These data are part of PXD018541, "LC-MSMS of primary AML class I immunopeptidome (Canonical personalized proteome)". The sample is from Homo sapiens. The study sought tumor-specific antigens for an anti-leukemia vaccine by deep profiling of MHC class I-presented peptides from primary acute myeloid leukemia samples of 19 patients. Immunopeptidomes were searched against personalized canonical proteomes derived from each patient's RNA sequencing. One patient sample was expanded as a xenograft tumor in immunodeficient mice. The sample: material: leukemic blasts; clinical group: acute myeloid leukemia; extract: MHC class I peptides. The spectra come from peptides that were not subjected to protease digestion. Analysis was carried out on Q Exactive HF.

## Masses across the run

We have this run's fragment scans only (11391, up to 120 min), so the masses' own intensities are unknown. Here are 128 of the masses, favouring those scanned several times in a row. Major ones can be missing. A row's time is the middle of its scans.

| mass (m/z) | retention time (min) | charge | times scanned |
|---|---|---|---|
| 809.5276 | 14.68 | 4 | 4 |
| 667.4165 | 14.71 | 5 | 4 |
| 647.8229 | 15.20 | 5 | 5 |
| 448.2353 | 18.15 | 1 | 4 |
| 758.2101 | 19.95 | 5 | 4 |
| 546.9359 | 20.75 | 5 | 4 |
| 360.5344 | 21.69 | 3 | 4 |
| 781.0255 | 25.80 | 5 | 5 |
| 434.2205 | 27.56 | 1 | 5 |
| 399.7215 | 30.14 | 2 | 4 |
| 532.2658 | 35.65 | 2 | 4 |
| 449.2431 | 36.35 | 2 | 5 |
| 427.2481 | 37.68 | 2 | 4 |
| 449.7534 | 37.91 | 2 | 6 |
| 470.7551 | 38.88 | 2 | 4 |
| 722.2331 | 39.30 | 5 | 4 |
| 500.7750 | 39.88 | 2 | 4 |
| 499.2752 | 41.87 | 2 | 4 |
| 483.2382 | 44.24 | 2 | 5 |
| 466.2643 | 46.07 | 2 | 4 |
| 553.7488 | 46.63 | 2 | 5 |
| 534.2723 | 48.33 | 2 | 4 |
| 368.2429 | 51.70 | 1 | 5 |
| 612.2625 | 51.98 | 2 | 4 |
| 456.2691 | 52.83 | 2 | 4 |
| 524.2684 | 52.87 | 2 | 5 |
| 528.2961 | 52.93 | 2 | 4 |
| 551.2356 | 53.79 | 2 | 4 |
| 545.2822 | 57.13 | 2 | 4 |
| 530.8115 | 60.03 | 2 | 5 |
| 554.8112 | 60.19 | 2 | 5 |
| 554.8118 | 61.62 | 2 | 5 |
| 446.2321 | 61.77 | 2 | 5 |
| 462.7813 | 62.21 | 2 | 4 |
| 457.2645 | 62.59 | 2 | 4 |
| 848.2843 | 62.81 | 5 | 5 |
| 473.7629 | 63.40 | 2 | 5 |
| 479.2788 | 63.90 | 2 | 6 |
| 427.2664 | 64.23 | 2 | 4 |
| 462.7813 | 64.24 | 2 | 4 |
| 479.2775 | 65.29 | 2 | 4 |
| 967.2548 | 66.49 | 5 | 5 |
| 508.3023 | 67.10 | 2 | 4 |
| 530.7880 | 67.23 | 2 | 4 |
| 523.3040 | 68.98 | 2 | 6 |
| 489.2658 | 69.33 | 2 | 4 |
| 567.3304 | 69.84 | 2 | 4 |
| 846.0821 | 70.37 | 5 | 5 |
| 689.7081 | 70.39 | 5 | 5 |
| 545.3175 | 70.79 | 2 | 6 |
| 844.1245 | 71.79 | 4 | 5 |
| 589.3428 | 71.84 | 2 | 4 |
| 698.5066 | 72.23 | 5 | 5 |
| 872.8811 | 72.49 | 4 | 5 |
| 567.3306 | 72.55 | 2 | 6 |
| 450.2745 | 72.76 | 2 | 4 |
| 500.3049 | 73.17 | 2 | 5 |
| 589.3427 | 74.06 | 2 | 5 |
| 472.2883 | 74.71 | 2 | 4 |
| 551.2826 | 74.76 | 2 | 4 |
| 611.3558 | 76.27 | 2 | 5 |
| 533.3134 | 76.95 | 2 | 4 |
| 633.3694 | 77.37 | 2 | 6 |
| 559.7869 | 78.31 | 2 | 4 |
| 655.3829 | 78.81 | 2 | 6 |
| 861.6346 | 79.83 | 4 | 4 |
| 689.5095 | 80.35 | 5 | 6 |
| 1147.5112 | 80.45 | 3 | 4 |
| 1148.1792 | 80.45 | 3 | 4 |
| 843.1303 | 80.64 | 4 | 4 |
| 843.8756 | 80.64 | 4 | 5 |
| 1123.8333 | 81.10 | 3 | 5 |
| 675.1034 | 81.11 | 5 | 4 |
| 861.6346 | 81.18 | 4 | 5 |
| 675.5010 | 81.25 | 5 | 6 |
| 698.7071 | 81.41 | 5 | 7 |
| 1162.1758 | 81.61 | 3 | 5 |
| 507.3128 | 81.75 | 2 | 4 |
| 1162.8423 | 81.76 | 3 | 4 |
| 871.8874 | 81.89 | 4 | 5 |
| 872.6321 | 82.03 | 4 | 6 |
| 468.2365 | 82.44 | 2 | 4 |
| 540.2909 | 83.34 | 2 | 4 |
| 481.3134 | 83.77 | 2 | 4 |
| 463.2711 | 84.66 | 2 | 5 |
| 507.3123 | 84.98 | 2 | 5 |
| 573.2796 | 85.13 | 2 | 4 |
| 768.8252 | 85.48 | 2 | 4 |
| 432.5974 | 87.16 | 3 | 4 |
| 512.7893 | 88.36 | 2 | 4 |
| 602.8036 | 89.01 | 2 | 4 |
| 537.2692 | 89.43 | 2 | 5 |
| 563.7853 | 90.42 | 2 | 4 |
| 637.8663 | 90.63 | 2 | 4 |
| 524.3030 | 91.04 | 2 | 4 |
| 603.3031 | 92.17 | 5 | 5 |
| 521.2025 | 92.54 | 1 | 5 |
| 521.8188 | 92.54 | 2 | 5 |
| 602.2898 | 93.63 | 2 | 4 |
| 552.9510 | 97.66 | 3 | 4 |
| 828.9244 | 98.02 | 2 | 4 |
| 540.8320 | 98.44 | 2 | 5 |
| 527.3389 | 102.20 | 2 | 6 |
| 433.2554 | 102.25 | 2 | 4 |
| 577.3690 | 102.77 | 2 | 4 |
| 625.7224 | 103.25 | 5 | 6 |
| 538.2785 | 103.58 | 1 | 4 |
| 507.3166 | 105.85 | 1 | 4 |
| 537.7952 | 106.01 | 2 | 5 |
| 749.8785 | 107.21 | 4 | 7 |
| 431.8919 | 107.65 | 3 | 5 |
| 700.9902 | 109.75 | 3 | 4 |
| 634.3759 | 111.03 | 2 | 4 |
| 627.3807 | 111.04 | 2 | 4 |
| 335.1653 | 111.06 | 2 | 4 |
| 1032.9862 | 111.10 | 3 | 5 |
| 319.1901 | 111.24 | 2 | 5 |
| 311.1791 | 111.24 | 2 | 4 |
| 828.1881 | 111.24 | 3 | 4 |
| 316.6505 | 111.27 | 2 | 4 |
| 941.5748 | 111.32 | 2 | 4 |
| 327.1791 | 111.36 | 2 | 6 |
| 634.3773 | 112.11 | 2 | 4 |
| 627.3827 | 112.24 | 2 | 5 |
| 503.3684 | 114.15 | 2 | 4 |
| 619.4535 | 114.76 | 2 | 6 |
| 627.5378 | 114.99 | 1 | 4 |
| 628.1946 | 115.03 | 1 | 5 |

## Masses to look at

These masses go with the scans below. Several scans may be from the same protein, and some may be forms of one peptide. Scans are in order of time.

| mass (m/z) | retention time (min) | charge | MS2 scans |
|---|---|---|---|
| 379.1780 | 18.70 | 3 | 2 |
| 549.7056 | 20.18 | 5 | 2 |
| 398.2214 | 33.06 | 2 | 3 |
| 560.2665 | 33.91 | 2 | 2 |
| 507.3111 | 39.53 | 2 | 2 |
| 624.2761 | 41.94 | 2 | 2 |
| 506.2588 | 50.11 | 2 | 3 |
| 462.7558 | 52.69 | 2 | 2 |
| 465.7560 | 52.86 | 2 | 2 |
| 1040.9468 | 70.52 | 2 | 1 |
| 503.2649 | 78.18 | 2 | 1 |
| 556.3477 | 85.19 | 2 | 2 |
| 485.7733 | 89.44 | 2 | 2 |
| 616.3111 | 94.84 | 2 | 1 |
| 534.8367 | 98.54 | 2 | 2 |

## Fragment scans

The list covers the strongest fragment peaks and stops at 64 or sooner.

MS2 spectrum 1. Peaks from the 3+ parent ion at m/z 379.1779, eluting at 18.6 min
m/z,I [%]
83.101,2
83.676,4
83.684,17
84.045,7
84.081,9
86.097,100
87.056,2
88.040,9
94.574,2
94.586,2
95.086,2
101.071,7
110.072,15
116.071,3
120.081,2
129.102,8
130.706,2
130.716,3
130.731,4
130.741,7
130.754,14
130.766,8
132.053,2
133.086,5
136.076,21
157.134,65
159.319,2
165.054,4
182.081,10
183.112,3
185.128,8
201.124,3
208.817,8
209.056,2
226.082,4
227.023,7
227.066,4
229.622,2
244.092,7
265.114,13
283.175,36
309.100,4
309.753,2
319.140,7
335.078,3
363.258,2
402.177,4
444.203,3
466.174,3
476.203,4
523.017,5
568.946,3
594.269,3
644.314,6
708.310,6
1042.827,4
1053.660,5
Annotated peaks: 182.081 y1 +Y; 319.140 y2 +H; 466.174 y3 +M[+15.9949]; 594.269 y4 +K; 708.310 y5 +N; 476.203 y7++ +DQ; 185.128 b2 +AL; 402.177 y3-CH4SO; 644.314 y5-CH4SO; 444.203 y7-CH4SO++; 157.134 a2; 244.092 int(DQ); 84.045 immonium Q-NH3; 84.081 immonium K-NH3; 86.097 immonium L/I; 87.056 immonium N; 88.040 immonium D; 101.071 immonium Q; 110.072 immonium H; 136.076 immonium Y
Shortlist:
* ALDQNKM[+15.9949]HY (very strong)
From: Mast cell carboxypeptidase A (CPA3, P15088)

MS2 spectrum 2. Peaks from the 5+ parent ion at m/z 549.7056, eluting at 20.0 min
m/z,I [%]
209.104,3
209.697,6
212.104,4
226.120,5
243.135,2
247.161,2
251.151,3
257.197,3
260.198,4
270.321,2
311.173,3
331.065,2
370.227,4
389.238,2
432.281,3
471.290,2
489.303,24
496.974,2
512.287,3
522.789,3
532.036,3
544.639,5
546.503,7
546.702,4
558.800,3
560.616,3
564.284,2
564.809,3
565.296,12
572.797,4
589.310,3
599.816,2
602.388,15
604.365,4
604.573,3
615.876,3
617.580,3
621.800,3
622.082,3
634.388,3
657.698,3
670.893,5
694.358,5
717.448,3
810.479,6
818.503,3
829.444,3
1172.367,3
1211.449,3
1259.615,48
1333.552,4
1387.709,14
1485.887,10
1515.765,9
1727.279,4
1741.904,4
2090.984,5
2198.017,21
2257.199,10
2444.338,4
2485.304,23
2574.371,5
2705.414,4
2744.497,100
Annotated peaks: 260.198 y2 +LK; 432.281 y4 +TA; 489.303 y5 +G; 602.388 y6 +L; 370.227 y7++ +H; 810.479 y8 +A; 1485.887 y13; 565.296 b4; 572.797 b8++; 1259.615 b9 +D; 1387.709 b10 +K; 694.358 b10++; 1515.765 b11 +Q; 2485.304 b20; 471.290 y5-H2O; 670.893 y12-NH3++; 564.284 b8-NH3++; 621.800 b9-NH3++; 2744.497 precursor; 209.104 int(AH); 251.151 int(HL); 257.197 int(KK)
Shortlist:
* HRRDQKWHDKQYKKAHLGTALK (very strong)
From: Small ribosomal subunit protein uS12 (RPS23, P62266)

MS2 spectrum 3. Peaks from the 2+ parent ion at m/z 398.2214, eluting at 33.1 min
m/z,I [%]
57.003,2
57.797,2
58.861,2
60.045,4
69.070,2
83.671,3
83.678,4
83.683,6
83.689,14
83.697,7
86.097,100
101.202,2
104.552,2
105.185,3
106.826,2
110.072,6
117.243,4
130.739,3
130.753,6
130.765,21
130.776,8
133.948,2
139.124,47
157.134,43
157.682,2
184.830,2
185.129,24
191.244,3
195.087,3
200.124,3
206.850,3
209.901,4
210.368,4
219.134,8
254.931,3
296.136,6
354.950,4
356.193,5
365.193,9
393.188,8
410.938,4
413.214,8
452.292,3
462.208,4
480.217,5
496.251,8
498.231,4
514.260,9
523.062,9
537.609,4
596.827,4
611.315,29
Annotated peaks: 219.134 y2 +SL; 356.193 y3 +H; 413.214 y4 +G; 514.260 y5 +T; 611.315 y6 +P; 185.129 b2 +IA; 496.251 y5-H2O; 157.134 a2; 195.087 int(GH); 296.136 int(TGH); 393.188 int(PTGH); 480.217 int(PTGHS); 60.045 immonium S; 86.097 immonium L/I; 110.072 immonium H
Shortlist:
* IAPTGHSL (very strong)
From: Septin-6 (SEPTIN6, Q14141) (or a close relative)

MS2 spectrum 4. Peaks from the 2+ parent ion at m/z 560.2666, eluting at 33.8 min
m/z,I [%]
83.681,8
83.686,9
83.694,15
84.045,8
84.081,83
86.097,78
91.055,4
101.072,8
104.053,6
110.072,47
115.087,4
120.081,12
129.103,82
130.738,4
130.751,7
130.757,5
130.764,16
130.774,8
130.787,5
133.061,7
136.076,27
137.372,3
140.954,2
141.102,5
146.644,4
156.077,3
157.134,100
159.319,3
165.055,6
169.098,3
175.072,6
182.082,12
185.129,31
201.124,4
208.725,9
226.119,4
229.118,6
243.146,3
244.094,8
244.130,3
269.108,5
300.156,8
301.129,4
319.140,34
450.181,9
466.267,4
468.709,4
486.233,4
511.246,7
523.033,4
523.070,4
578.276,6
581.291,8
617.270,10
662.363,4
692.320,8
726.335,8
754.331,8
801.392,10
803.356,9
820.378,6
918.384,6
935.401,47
Compared with scan 1, the neutral mass is about 15.99 Da lighter. Recurring here: scan 1's b2, y1 and y2. Moved by the same mass: that scan's y3 to 450.181, y4 to 578.276, y5 to 692.320.
Annotated peaks: 182.082 y1 +Y; 319.140 y2 +H; 450.181 y3 +M; 578.276 y4 +K; 692.320 y5 +N; 820.378 y6 +Q; 935.401 y7 +D; 185.129 b2 +AL; 300.156 b3 +D; 801.392 b7; 301.129 y2-H2O; 803.356 y6-NH3; 918.384 y7-NH3; 157.134 a2; 201.124 int(LD-CO); 229.118 int(LD); 243.146 int(NK); 244.094 int(DQ); 269.108 int(MH); 486.233 int(DQNK); 511.246 int(NKMH); 84.045 immonium Q-NH3; 84.081 immonium K-NH3; 86.097 immonium L/I; 101.072 immonium Q; 104.053 immonium M; 110.072 immonium H; 136.076 immonium Y
Shortlist:
* ALDQNKMHY (very strong)
From: Mast cell carboxypeptidase A (CPA3, P15088)

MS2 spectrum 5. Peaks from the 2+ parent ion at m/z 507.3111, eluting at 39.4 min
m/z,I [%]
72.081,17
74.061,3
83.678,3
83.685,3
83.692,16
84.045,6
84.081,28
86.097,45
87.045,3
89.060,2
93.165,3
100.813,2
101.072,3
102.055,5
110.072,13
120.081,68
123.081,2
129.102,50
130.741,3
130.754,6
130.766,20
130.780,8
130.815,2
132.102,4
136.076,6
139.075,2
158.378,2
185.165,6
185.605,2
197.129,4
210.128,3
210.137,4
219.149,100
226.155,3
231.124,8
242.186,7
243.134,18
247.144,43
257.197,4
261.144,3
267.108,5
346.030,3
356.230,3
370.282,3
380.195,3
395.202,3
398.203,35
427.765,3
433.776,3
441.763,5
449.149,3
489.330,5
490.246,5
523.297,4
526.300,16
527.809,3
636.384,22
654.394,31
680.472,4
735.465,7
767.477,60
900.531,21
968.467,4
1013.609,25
Annotated peaks: 132.102 y1 +L; 261.144 y2 +E; 398.203 y3 +H; 526.300 y4 +K; 654.394 y5 +K; 767.477 y6 +I; 433.776 y7++ +V; 247.144 b2 +FV; 441.763 b7++; 243.134 y2-H2O; 380.195 y3-H2O; 636.384 y5-H2O; 735.465 b6-H2O; 219.149 a2; 1013.609 precursor; 242.186 int(IK); 257.197 int(KK); 267.108 int(HE); 370.282 int(IKK); 395.202 int(KHE); 523.297 int(KKHE); 72.081 immonium V; 84.045 immonium E-H2O; 84.081 immonium K-NH3; 86.097 immonium L/I; 102.055 immonium E; 110.072 immonium H; 120.081 immonium F
Shortlist:
* FVIKKHEL (very strong)
From: General transcription factor II-I (GTF2I, P78347)

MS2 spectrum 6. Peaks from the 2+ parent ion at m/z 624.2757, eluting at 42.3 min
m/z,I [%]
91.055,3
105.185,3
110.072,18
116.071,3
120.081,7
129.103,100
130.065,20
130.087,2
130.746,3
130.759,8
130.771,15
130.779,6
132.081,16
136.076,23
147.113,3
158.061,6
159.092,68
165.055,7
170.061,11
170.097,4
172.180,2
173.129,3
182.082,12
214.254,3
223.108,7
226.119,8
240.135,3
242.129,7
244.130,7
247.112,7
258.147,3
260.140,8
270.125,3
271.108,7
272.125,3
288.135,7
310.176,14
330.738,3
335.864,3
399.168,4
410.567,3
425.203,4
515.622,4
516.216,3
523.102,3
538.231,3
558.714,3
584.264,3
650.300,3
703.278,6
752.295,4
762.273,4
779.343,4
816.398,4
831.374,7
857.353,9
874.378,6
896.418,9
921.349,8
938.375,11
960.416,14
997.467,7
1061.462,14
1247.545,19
Annotated peaks: 182.082 y1 +Y; 310.176 y2 +K; 425.203 y3 +D; 703.278 y5 +M[+15.9949]M; 831.374 y6 +K; 960.416 y7 +E; 1061.462 y8 +T; 288.135 b2 +WT; 938.375 b7; 538.231 y4-H2O; 896.418 y7-CH4SO; 997.467 y8-CH4SO; 270.125 b2-H2O; 399.168 b3-H2O; 874.378 b7-CH4SO; 921.349 b7-NH3; 260.140 a2; 1247.545 precursor; 136.076 immonium Y; 159.092 immonium W
Shortlist:
* WTEKM[+15.9949]MDKY (moderate)
* WTEKMM[+15.9949]DKY (very weak)
Localization is not certain.
From: Mast cell carboxypeptidase A (CPA3, P15088)

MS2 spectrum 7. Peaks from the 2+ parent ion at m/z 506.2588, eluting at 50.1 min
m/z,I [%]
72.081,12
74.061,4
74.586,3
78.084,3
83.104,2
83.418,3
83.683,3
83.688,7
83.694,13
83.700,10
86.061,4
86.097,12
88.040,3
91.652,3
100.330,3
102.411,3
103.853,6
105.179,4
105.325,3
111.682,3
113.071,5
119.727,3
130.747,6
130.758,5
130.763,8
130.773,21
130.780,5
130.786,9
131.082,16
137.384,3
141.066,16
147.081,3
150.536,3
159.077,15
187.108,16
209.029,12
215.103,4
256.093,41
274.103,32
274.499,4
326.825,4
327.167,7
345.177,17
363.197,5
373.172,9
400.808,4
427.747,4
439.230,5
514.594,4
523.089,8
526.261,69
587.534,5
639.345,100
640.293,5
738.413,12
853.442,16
Annotated peaks: 439.230 y3 +TRY; 526.261 y4 +S; 639.345 y5 +L; 738.413 y6 +V; 853.442 y7 +D; 159.077 b2 +GT; 274.103 b3 +D; 373.172 b4 +V; 141.066 b2-H2O; 256.093 b3-H2O; 131.082 a2; 345.177 a4; 187.108 int(DV-CO); 215.103 int(DV); 72.081 immonium V; 74.061 immonium T; 86.097 immonium L/I; 88.040 immonium D
Shortlist:
* GTDVLSTRY (very strong)
From: Mast cell carboxypeptidase A (CPA3, P15088)

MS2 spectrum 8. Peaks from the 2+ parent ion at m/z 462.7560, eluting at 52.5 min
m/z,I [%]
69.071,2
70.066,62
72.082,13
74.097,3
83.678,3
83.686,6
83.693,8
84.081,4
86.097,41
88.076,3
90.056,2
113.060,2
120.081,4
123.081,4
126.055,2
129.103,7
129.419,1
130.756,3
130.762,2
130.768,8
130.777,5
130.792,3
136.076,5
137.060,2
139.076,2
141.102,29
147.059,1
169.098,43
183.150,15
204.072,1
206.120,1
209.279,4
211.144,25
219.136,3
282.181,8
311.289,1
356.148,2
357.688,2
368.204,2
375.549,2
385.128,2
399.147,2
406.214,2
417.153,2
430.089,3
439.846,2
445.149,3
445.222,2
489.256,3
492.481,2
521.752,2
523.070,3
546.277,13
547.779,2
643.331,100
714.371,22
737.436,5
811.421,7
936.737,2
Annotated peaks: 90.056 y1 +A; 489.256 y4 +GRW; 546.277 y5 +G; 643.331 y6 +P; 714.371 y7 +A; 357.688 y7++; 811.421 y8 +P; 406.214 y8++; 211.144 b2 +IP; 282.181 b3 +A; 183.150 a2; 141.102 int(PA-CO); 169.098 int(PA); 368.204 int(PGGR); 70.066 immonium P; 86.097 immonium L/I
Shortlist:
* IPAPGGRWA (very strong)
From: Putative phospholipase B-like 2 (PLBD2, Q8NHP8)

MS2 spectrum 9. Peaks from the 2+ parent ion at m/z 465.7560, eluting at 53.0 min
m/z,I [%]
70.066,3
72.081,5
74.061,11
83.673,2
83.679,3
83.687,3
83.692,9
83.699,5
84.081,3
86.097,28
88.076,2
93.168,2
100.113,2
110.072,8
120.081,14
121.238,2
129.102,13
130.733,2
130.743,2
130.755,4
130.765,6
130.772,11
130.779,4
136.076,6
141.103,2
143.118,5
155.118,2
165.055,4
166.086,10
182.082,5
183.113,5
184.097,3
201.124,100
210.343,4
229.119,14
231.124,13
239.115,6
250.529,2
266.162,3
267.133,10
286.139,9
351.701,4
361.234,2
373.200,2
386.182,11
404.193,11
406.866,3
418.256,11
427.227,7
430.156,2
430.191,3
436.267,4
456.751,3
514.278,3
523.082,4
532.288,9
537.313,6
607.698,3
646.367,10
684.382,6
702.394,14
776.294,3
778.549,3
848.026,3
Annotated peaks: 166.086 y1 +F; 267.133 y2 +T; 404.193 y3 +H; 532.288 y4 +K; 702.394 y6 +GI; 351.701 y6++; 229.119 b2 +DL; 286.139 b3 +G; 386.182 y3-H2O; 514.278 y4-H2O; 684.382 y6-H2O; 646.367 b6-H2O; 201.124 a2; 456.751 precursor-H2O++; 239.115 int(HT); 266.162 int(KH); 436.267 int(GIKH); 74.061 immonium T; 84.081 immonium K-NH3; 86.097 immonium L/I; 110.072 immonium H; 120.081 immonium F
Shortlist:
* DLGIKHTF (very strong)
From: Mast cell carboxypeptidase A (CPA3, P15088)

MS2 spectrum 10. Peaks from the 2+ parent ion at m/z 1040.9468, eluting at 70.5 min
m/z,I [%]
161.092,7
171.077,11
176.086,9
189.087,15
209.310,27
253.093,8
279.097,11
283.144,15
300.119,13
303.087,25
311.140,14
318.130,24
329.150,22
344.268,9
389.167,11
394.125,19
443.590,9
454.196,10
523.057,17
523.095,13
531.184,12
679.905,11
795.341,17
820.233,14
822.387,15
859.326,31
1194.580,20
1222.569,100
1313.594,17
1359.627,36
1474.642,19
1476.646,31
Annotated peaks: 329.150 y2 +FY; 859.326 y6; 1313.594 y10; 1476.646 y11 +Y; 189.087 b2 +TS; 318.130 b3 +E; 389.167 b4 +A; 1222.569 b11; 1359.627 b12 +H; 1474.642 b13 +D; 795.341 b14++ +D; 311.140 y2-H2O; 171.077 b2-H2O; 300.119 b3-H2O; 161.092 a2; 1194.580 a11; 253.093 int(HD); 279.097 int(DY); 394.125 int(DDY); 531.184 int(HDDY)
Shortlist:
* TSEATDYGRQLHDDYFY (very strong)
From: Reticulocalbin-2 (RCN2, Q14257)

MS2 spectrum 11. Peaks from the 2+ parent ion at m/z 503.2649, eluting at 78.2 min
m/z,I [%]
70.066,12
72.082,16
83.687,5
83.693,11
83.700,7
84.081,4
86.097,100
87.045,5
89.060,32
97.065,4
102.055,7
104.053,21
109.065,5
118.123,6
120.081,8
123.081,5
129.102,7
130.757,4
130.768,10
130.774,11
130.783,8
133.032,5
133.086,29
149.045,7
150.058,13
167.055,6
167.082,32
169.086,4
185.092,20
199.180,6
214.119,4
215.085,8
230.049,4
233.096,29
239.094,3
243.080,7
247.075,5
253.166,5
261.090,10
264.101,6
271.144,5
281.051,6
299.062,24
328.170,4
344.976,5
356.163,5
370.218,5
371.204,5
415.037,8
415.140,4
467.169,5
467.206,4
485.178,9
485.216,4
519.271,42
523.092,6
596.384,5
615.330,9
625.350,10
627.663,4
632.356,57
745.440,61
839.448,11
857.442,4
Annotated peaks: 150.058 y1 +M; 264.101 y2 +N; 519.271 y4 +RV; 632.356 y5 +I; 745.440 y6 +L; 261.090 b2 +EM; 247.075 y2-NH3; 615.330 y5-NH3; 243.080 b2-H2O; 356.163 b3-H2O; 625.350 b5-H2O; 839.448 b7-NH3; 102.055 a1; 233.096 a2; 214.119 int(VN); 370.218 int(RVN); 72.082 immonium V; 86.097 immonium L/I; 104.053 immonium M
Shortlist:
* EMLIRVNM (very strong)
From: Septin-6 (SEPTIN6, Q14141) (or a close relative)

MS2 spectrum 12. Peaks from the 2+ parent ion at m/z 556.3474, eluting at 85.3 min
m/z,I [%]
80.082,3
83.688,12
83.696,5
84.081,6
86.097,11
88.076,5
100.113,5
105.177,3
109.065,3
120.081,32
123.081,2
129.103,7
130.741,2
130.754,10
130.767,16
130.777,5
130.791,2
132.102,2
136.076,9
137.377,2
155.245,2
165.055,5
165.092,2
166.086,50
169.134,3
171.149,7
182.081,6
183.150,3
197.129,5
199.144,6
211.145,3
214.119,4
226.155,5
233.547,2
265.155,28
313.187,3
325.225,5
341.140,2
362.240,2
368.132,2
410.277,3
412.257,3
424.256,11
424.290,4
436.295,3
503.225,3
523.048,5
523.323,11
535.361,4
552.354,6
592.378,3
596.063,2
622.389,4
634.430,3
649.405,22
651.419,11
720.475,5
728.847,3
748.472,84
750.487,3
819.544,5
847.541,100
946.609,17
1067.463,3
Annotated peaks: 166.086 y1 +F; 265.155 y2 +V; 197.129 b2 +VP; 325.225 b3 +K; 535.361 b5 +PI; 592.378 b6 +G; 649.405 b7 +G; 748.472 b8 +V; 847.541 b9 +V; 946.609 b10 +V; 169.134 a2; 720.475 a8; 819.544 a9; 171.149 int(VV-CO); 183.150 int(PI-CO); 199.144 int(VV); 211.145 int(PI); 214.119 int(GGV); 226.155 int(PK); 313.187 int(GGVV); 424.256 int(PIGGV); 436.295 int(PKPI); 523.323 int(PIGGVV); 84.081 immonium K-NH3; 86.097 immonium L/I; 120.081 immonium F
Shortlist:
* VPKPIGGVVVF (very strong)
From: Cleavage and polyadenylation specificity factor subunit 1 (CPSF1, Q10570)

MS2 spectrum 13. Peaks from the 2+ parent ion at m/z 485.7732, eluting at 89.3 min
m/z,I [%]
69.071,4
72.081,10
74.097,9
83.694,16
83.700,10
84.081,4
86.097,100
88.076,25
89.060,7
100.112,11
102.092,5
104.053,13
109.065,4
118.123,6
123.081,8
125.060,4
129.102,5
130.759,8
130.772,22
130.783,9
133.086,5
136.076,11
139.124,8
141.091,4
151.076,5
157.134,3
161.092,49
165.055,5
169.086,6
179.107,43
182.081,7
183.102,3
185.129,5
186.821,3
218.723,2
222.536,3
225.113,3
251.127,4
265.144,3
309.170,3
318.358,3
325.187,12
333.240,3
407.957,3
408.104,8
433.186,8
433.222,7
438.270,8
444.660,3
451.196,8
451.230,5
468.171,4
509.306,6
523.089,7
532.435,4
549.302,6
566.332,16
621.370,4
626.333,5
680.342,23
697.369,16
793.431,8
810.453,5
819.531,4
Annotated peaks: 161.092 y2 +AA; 509.306 b5; 566.332 b6 +G; 697.369 b7 +M; 810.453 b8 +I; 549.302 b6-NH3; 680.342 b7-NH3; 793.431 b8-NH3; 325.187 int(PLN); 438.270 int(PLNL); 626.333 int(PLNLGM); 86.097 immonium L/I; 104.053 immonium M
Shortlist:
* APLNLGMIAA (moderate)
From: U5 small nuclear ribonucleoprotein 200 kDa helicase (SNRNP200, O75643), if the peptide is right

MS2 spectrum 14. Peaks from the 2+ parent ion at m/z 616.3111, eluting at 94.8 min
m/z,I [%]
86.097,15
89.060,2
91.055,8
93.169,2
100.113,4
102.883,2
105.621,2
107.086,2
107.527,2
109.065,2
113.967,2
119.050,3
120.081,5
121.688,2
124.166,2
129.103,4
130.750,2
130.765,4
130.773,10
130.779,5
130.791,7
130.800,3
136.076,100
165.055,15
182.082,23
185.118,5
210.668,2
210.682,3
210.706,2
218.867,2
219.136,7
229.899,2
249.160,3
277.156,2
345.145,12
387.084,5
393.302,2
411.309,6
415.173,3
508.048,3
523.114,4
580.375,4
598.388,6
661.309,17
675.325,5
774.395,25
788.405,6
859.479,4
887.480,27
Annotated peaks: 182.082 y1 +Y; 345.145 y2 +Y; 661.309 b5; 774.395 b6 +L; 887.480 b7 +L; 859.479 a7; 249.160 int(LY-CO); 277.156 int(LY); 415.173 int(YNH); 86.097 immonium L/I; 120.081 immonium F; 136.076 immonium Y
Shortlist:
* VYNHFLLYY (strong)
From: Transcription elongation factor SPT6 (SUPT6H, Q7KZ85)

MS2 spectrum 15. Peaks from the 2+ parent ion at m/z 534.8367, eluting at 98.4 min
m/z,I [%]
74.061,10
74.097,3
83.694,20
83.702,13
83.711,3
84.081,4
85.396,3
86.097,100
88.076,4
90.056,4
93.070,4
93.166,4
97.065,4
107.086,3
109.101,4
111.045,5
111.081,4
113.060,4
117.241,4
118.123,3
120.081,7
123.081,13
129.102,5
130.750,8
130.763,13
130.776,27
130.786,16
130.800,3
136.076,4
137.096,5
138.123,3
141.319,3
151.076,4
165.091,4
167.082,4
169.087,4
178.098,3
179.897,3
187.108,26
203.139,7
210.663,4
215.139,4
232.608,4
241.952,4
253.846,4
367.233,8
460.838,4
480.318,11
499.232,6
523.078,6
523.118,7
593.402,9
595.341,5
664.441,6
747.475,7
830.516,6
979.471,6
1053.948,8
Annotated peaks: 90.056 y1 +A; 203.139 y2 +L; 367.233 b4; 480.318 b5 +L; 593.402 b6 +I; 664.441 b7 +A; 747.475 b8-H2O; 74.061 immonium T; 86.097 immonium L/I
Shortlist:
* LPVGLIATTLA (very strong)
From: Mast cell carboxypeptidase A (CPA3, P15088)

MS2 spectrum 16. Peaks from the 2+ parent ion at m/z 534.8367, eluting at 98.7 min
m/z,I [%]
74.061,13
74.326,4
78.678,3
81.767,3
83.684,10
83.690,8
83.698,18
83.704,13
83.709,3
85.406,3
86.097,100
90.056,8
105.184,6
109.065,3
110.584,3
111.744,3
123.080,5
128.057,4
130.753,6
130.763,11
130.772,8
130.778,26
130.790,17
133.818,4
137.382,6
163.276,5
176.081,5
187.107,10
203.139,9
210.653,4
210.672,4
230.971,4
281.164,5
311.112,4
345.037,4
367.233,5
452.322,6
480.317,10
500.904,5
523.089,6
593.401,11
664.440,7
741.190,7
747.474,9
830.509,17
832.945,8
The same precursor as scan 15 and at about the same time. The peaks in common include scan 15's b4, b5, b6, b7, y1 and y2.
Annotated peaks: 90.056 y1 +A; 203.139 y2 +L; 367.233 b4; 480.317 b5 +L; 593.401 b6 +I; 664.440 b7 +A; 747.474 b8-H2O; 452.322 a5; 74.061 immonium T; 86.097 immonium L/I
Shortlist:
* LPVGLIATTLA (very strong)
From: Mast cell carboxypeptidase A (CPA3, P15088)

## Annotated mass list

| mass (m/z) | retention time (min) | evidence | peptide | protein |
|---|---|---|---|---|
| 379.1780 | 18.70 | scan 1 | ALDQNKM[+15.9949]HY | CPA3 |
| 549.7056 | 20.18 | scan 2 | HRRDQKWHDKQYKKAHLGTALK | RPS23 |
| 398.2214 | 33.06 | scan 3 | IAPTGHSL | SEPTIN6 (or a close relative) |
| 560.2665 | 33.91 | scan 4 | ALDQNKMHY | CPA3 |
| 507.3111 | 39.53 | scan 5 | FVIKKHEL | GTF2I |
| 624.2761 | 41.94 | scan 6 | WTEKM[+15.9949]MDKY (site uncertain) | CPA3 |
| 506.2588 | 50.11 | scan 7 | GTDVLSTRY | CPA3 |
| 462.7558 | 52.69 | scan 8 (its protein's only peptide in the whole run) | IPAPGGRWA | PLBD2 (rests on one peptide) |
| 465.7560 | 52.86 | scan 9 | DLGIKHTF | CPA3 |
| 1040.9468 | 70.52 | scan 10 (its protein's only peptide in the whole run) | TSEATDYGRQLHDDYFY | RCN2 (rests on one peptide) |
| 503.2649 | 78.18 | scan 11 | EMLIRVNM | SEPTIN6 (or a close relative) |
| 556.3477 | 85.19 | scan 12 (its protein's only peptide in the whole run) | VPKPIGGVVVF | CPSF1 (rests on one peptide) |
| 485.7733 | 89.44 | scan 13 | APLNLGMIAA (uncertain) | SNRNP200, if the peptide is right |
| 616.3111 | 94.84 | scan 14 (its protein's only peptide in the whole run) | VYNHFLLYY | SUPT6H (rests on one peptide) |
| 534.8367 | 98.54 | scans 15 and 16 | LPVGLIATTLA | CPA3 |

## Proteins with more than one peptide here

- Scans 1, 4, 6, 7, 9, 15 and 16: 5 peptides of Mast cell carboxypeptidase A (CPA3, P15088). These scans cover residues 5-15, 81-89, 128-136, 334-342 and 368-375 of its 417 residues.
- Scans 3 and 11: 2 peptides of Septin-6 (SEPTIN6, Q14141). These scans cover residues 155-162 and 276-283 of its 434 residues. Each could also come from a close relative.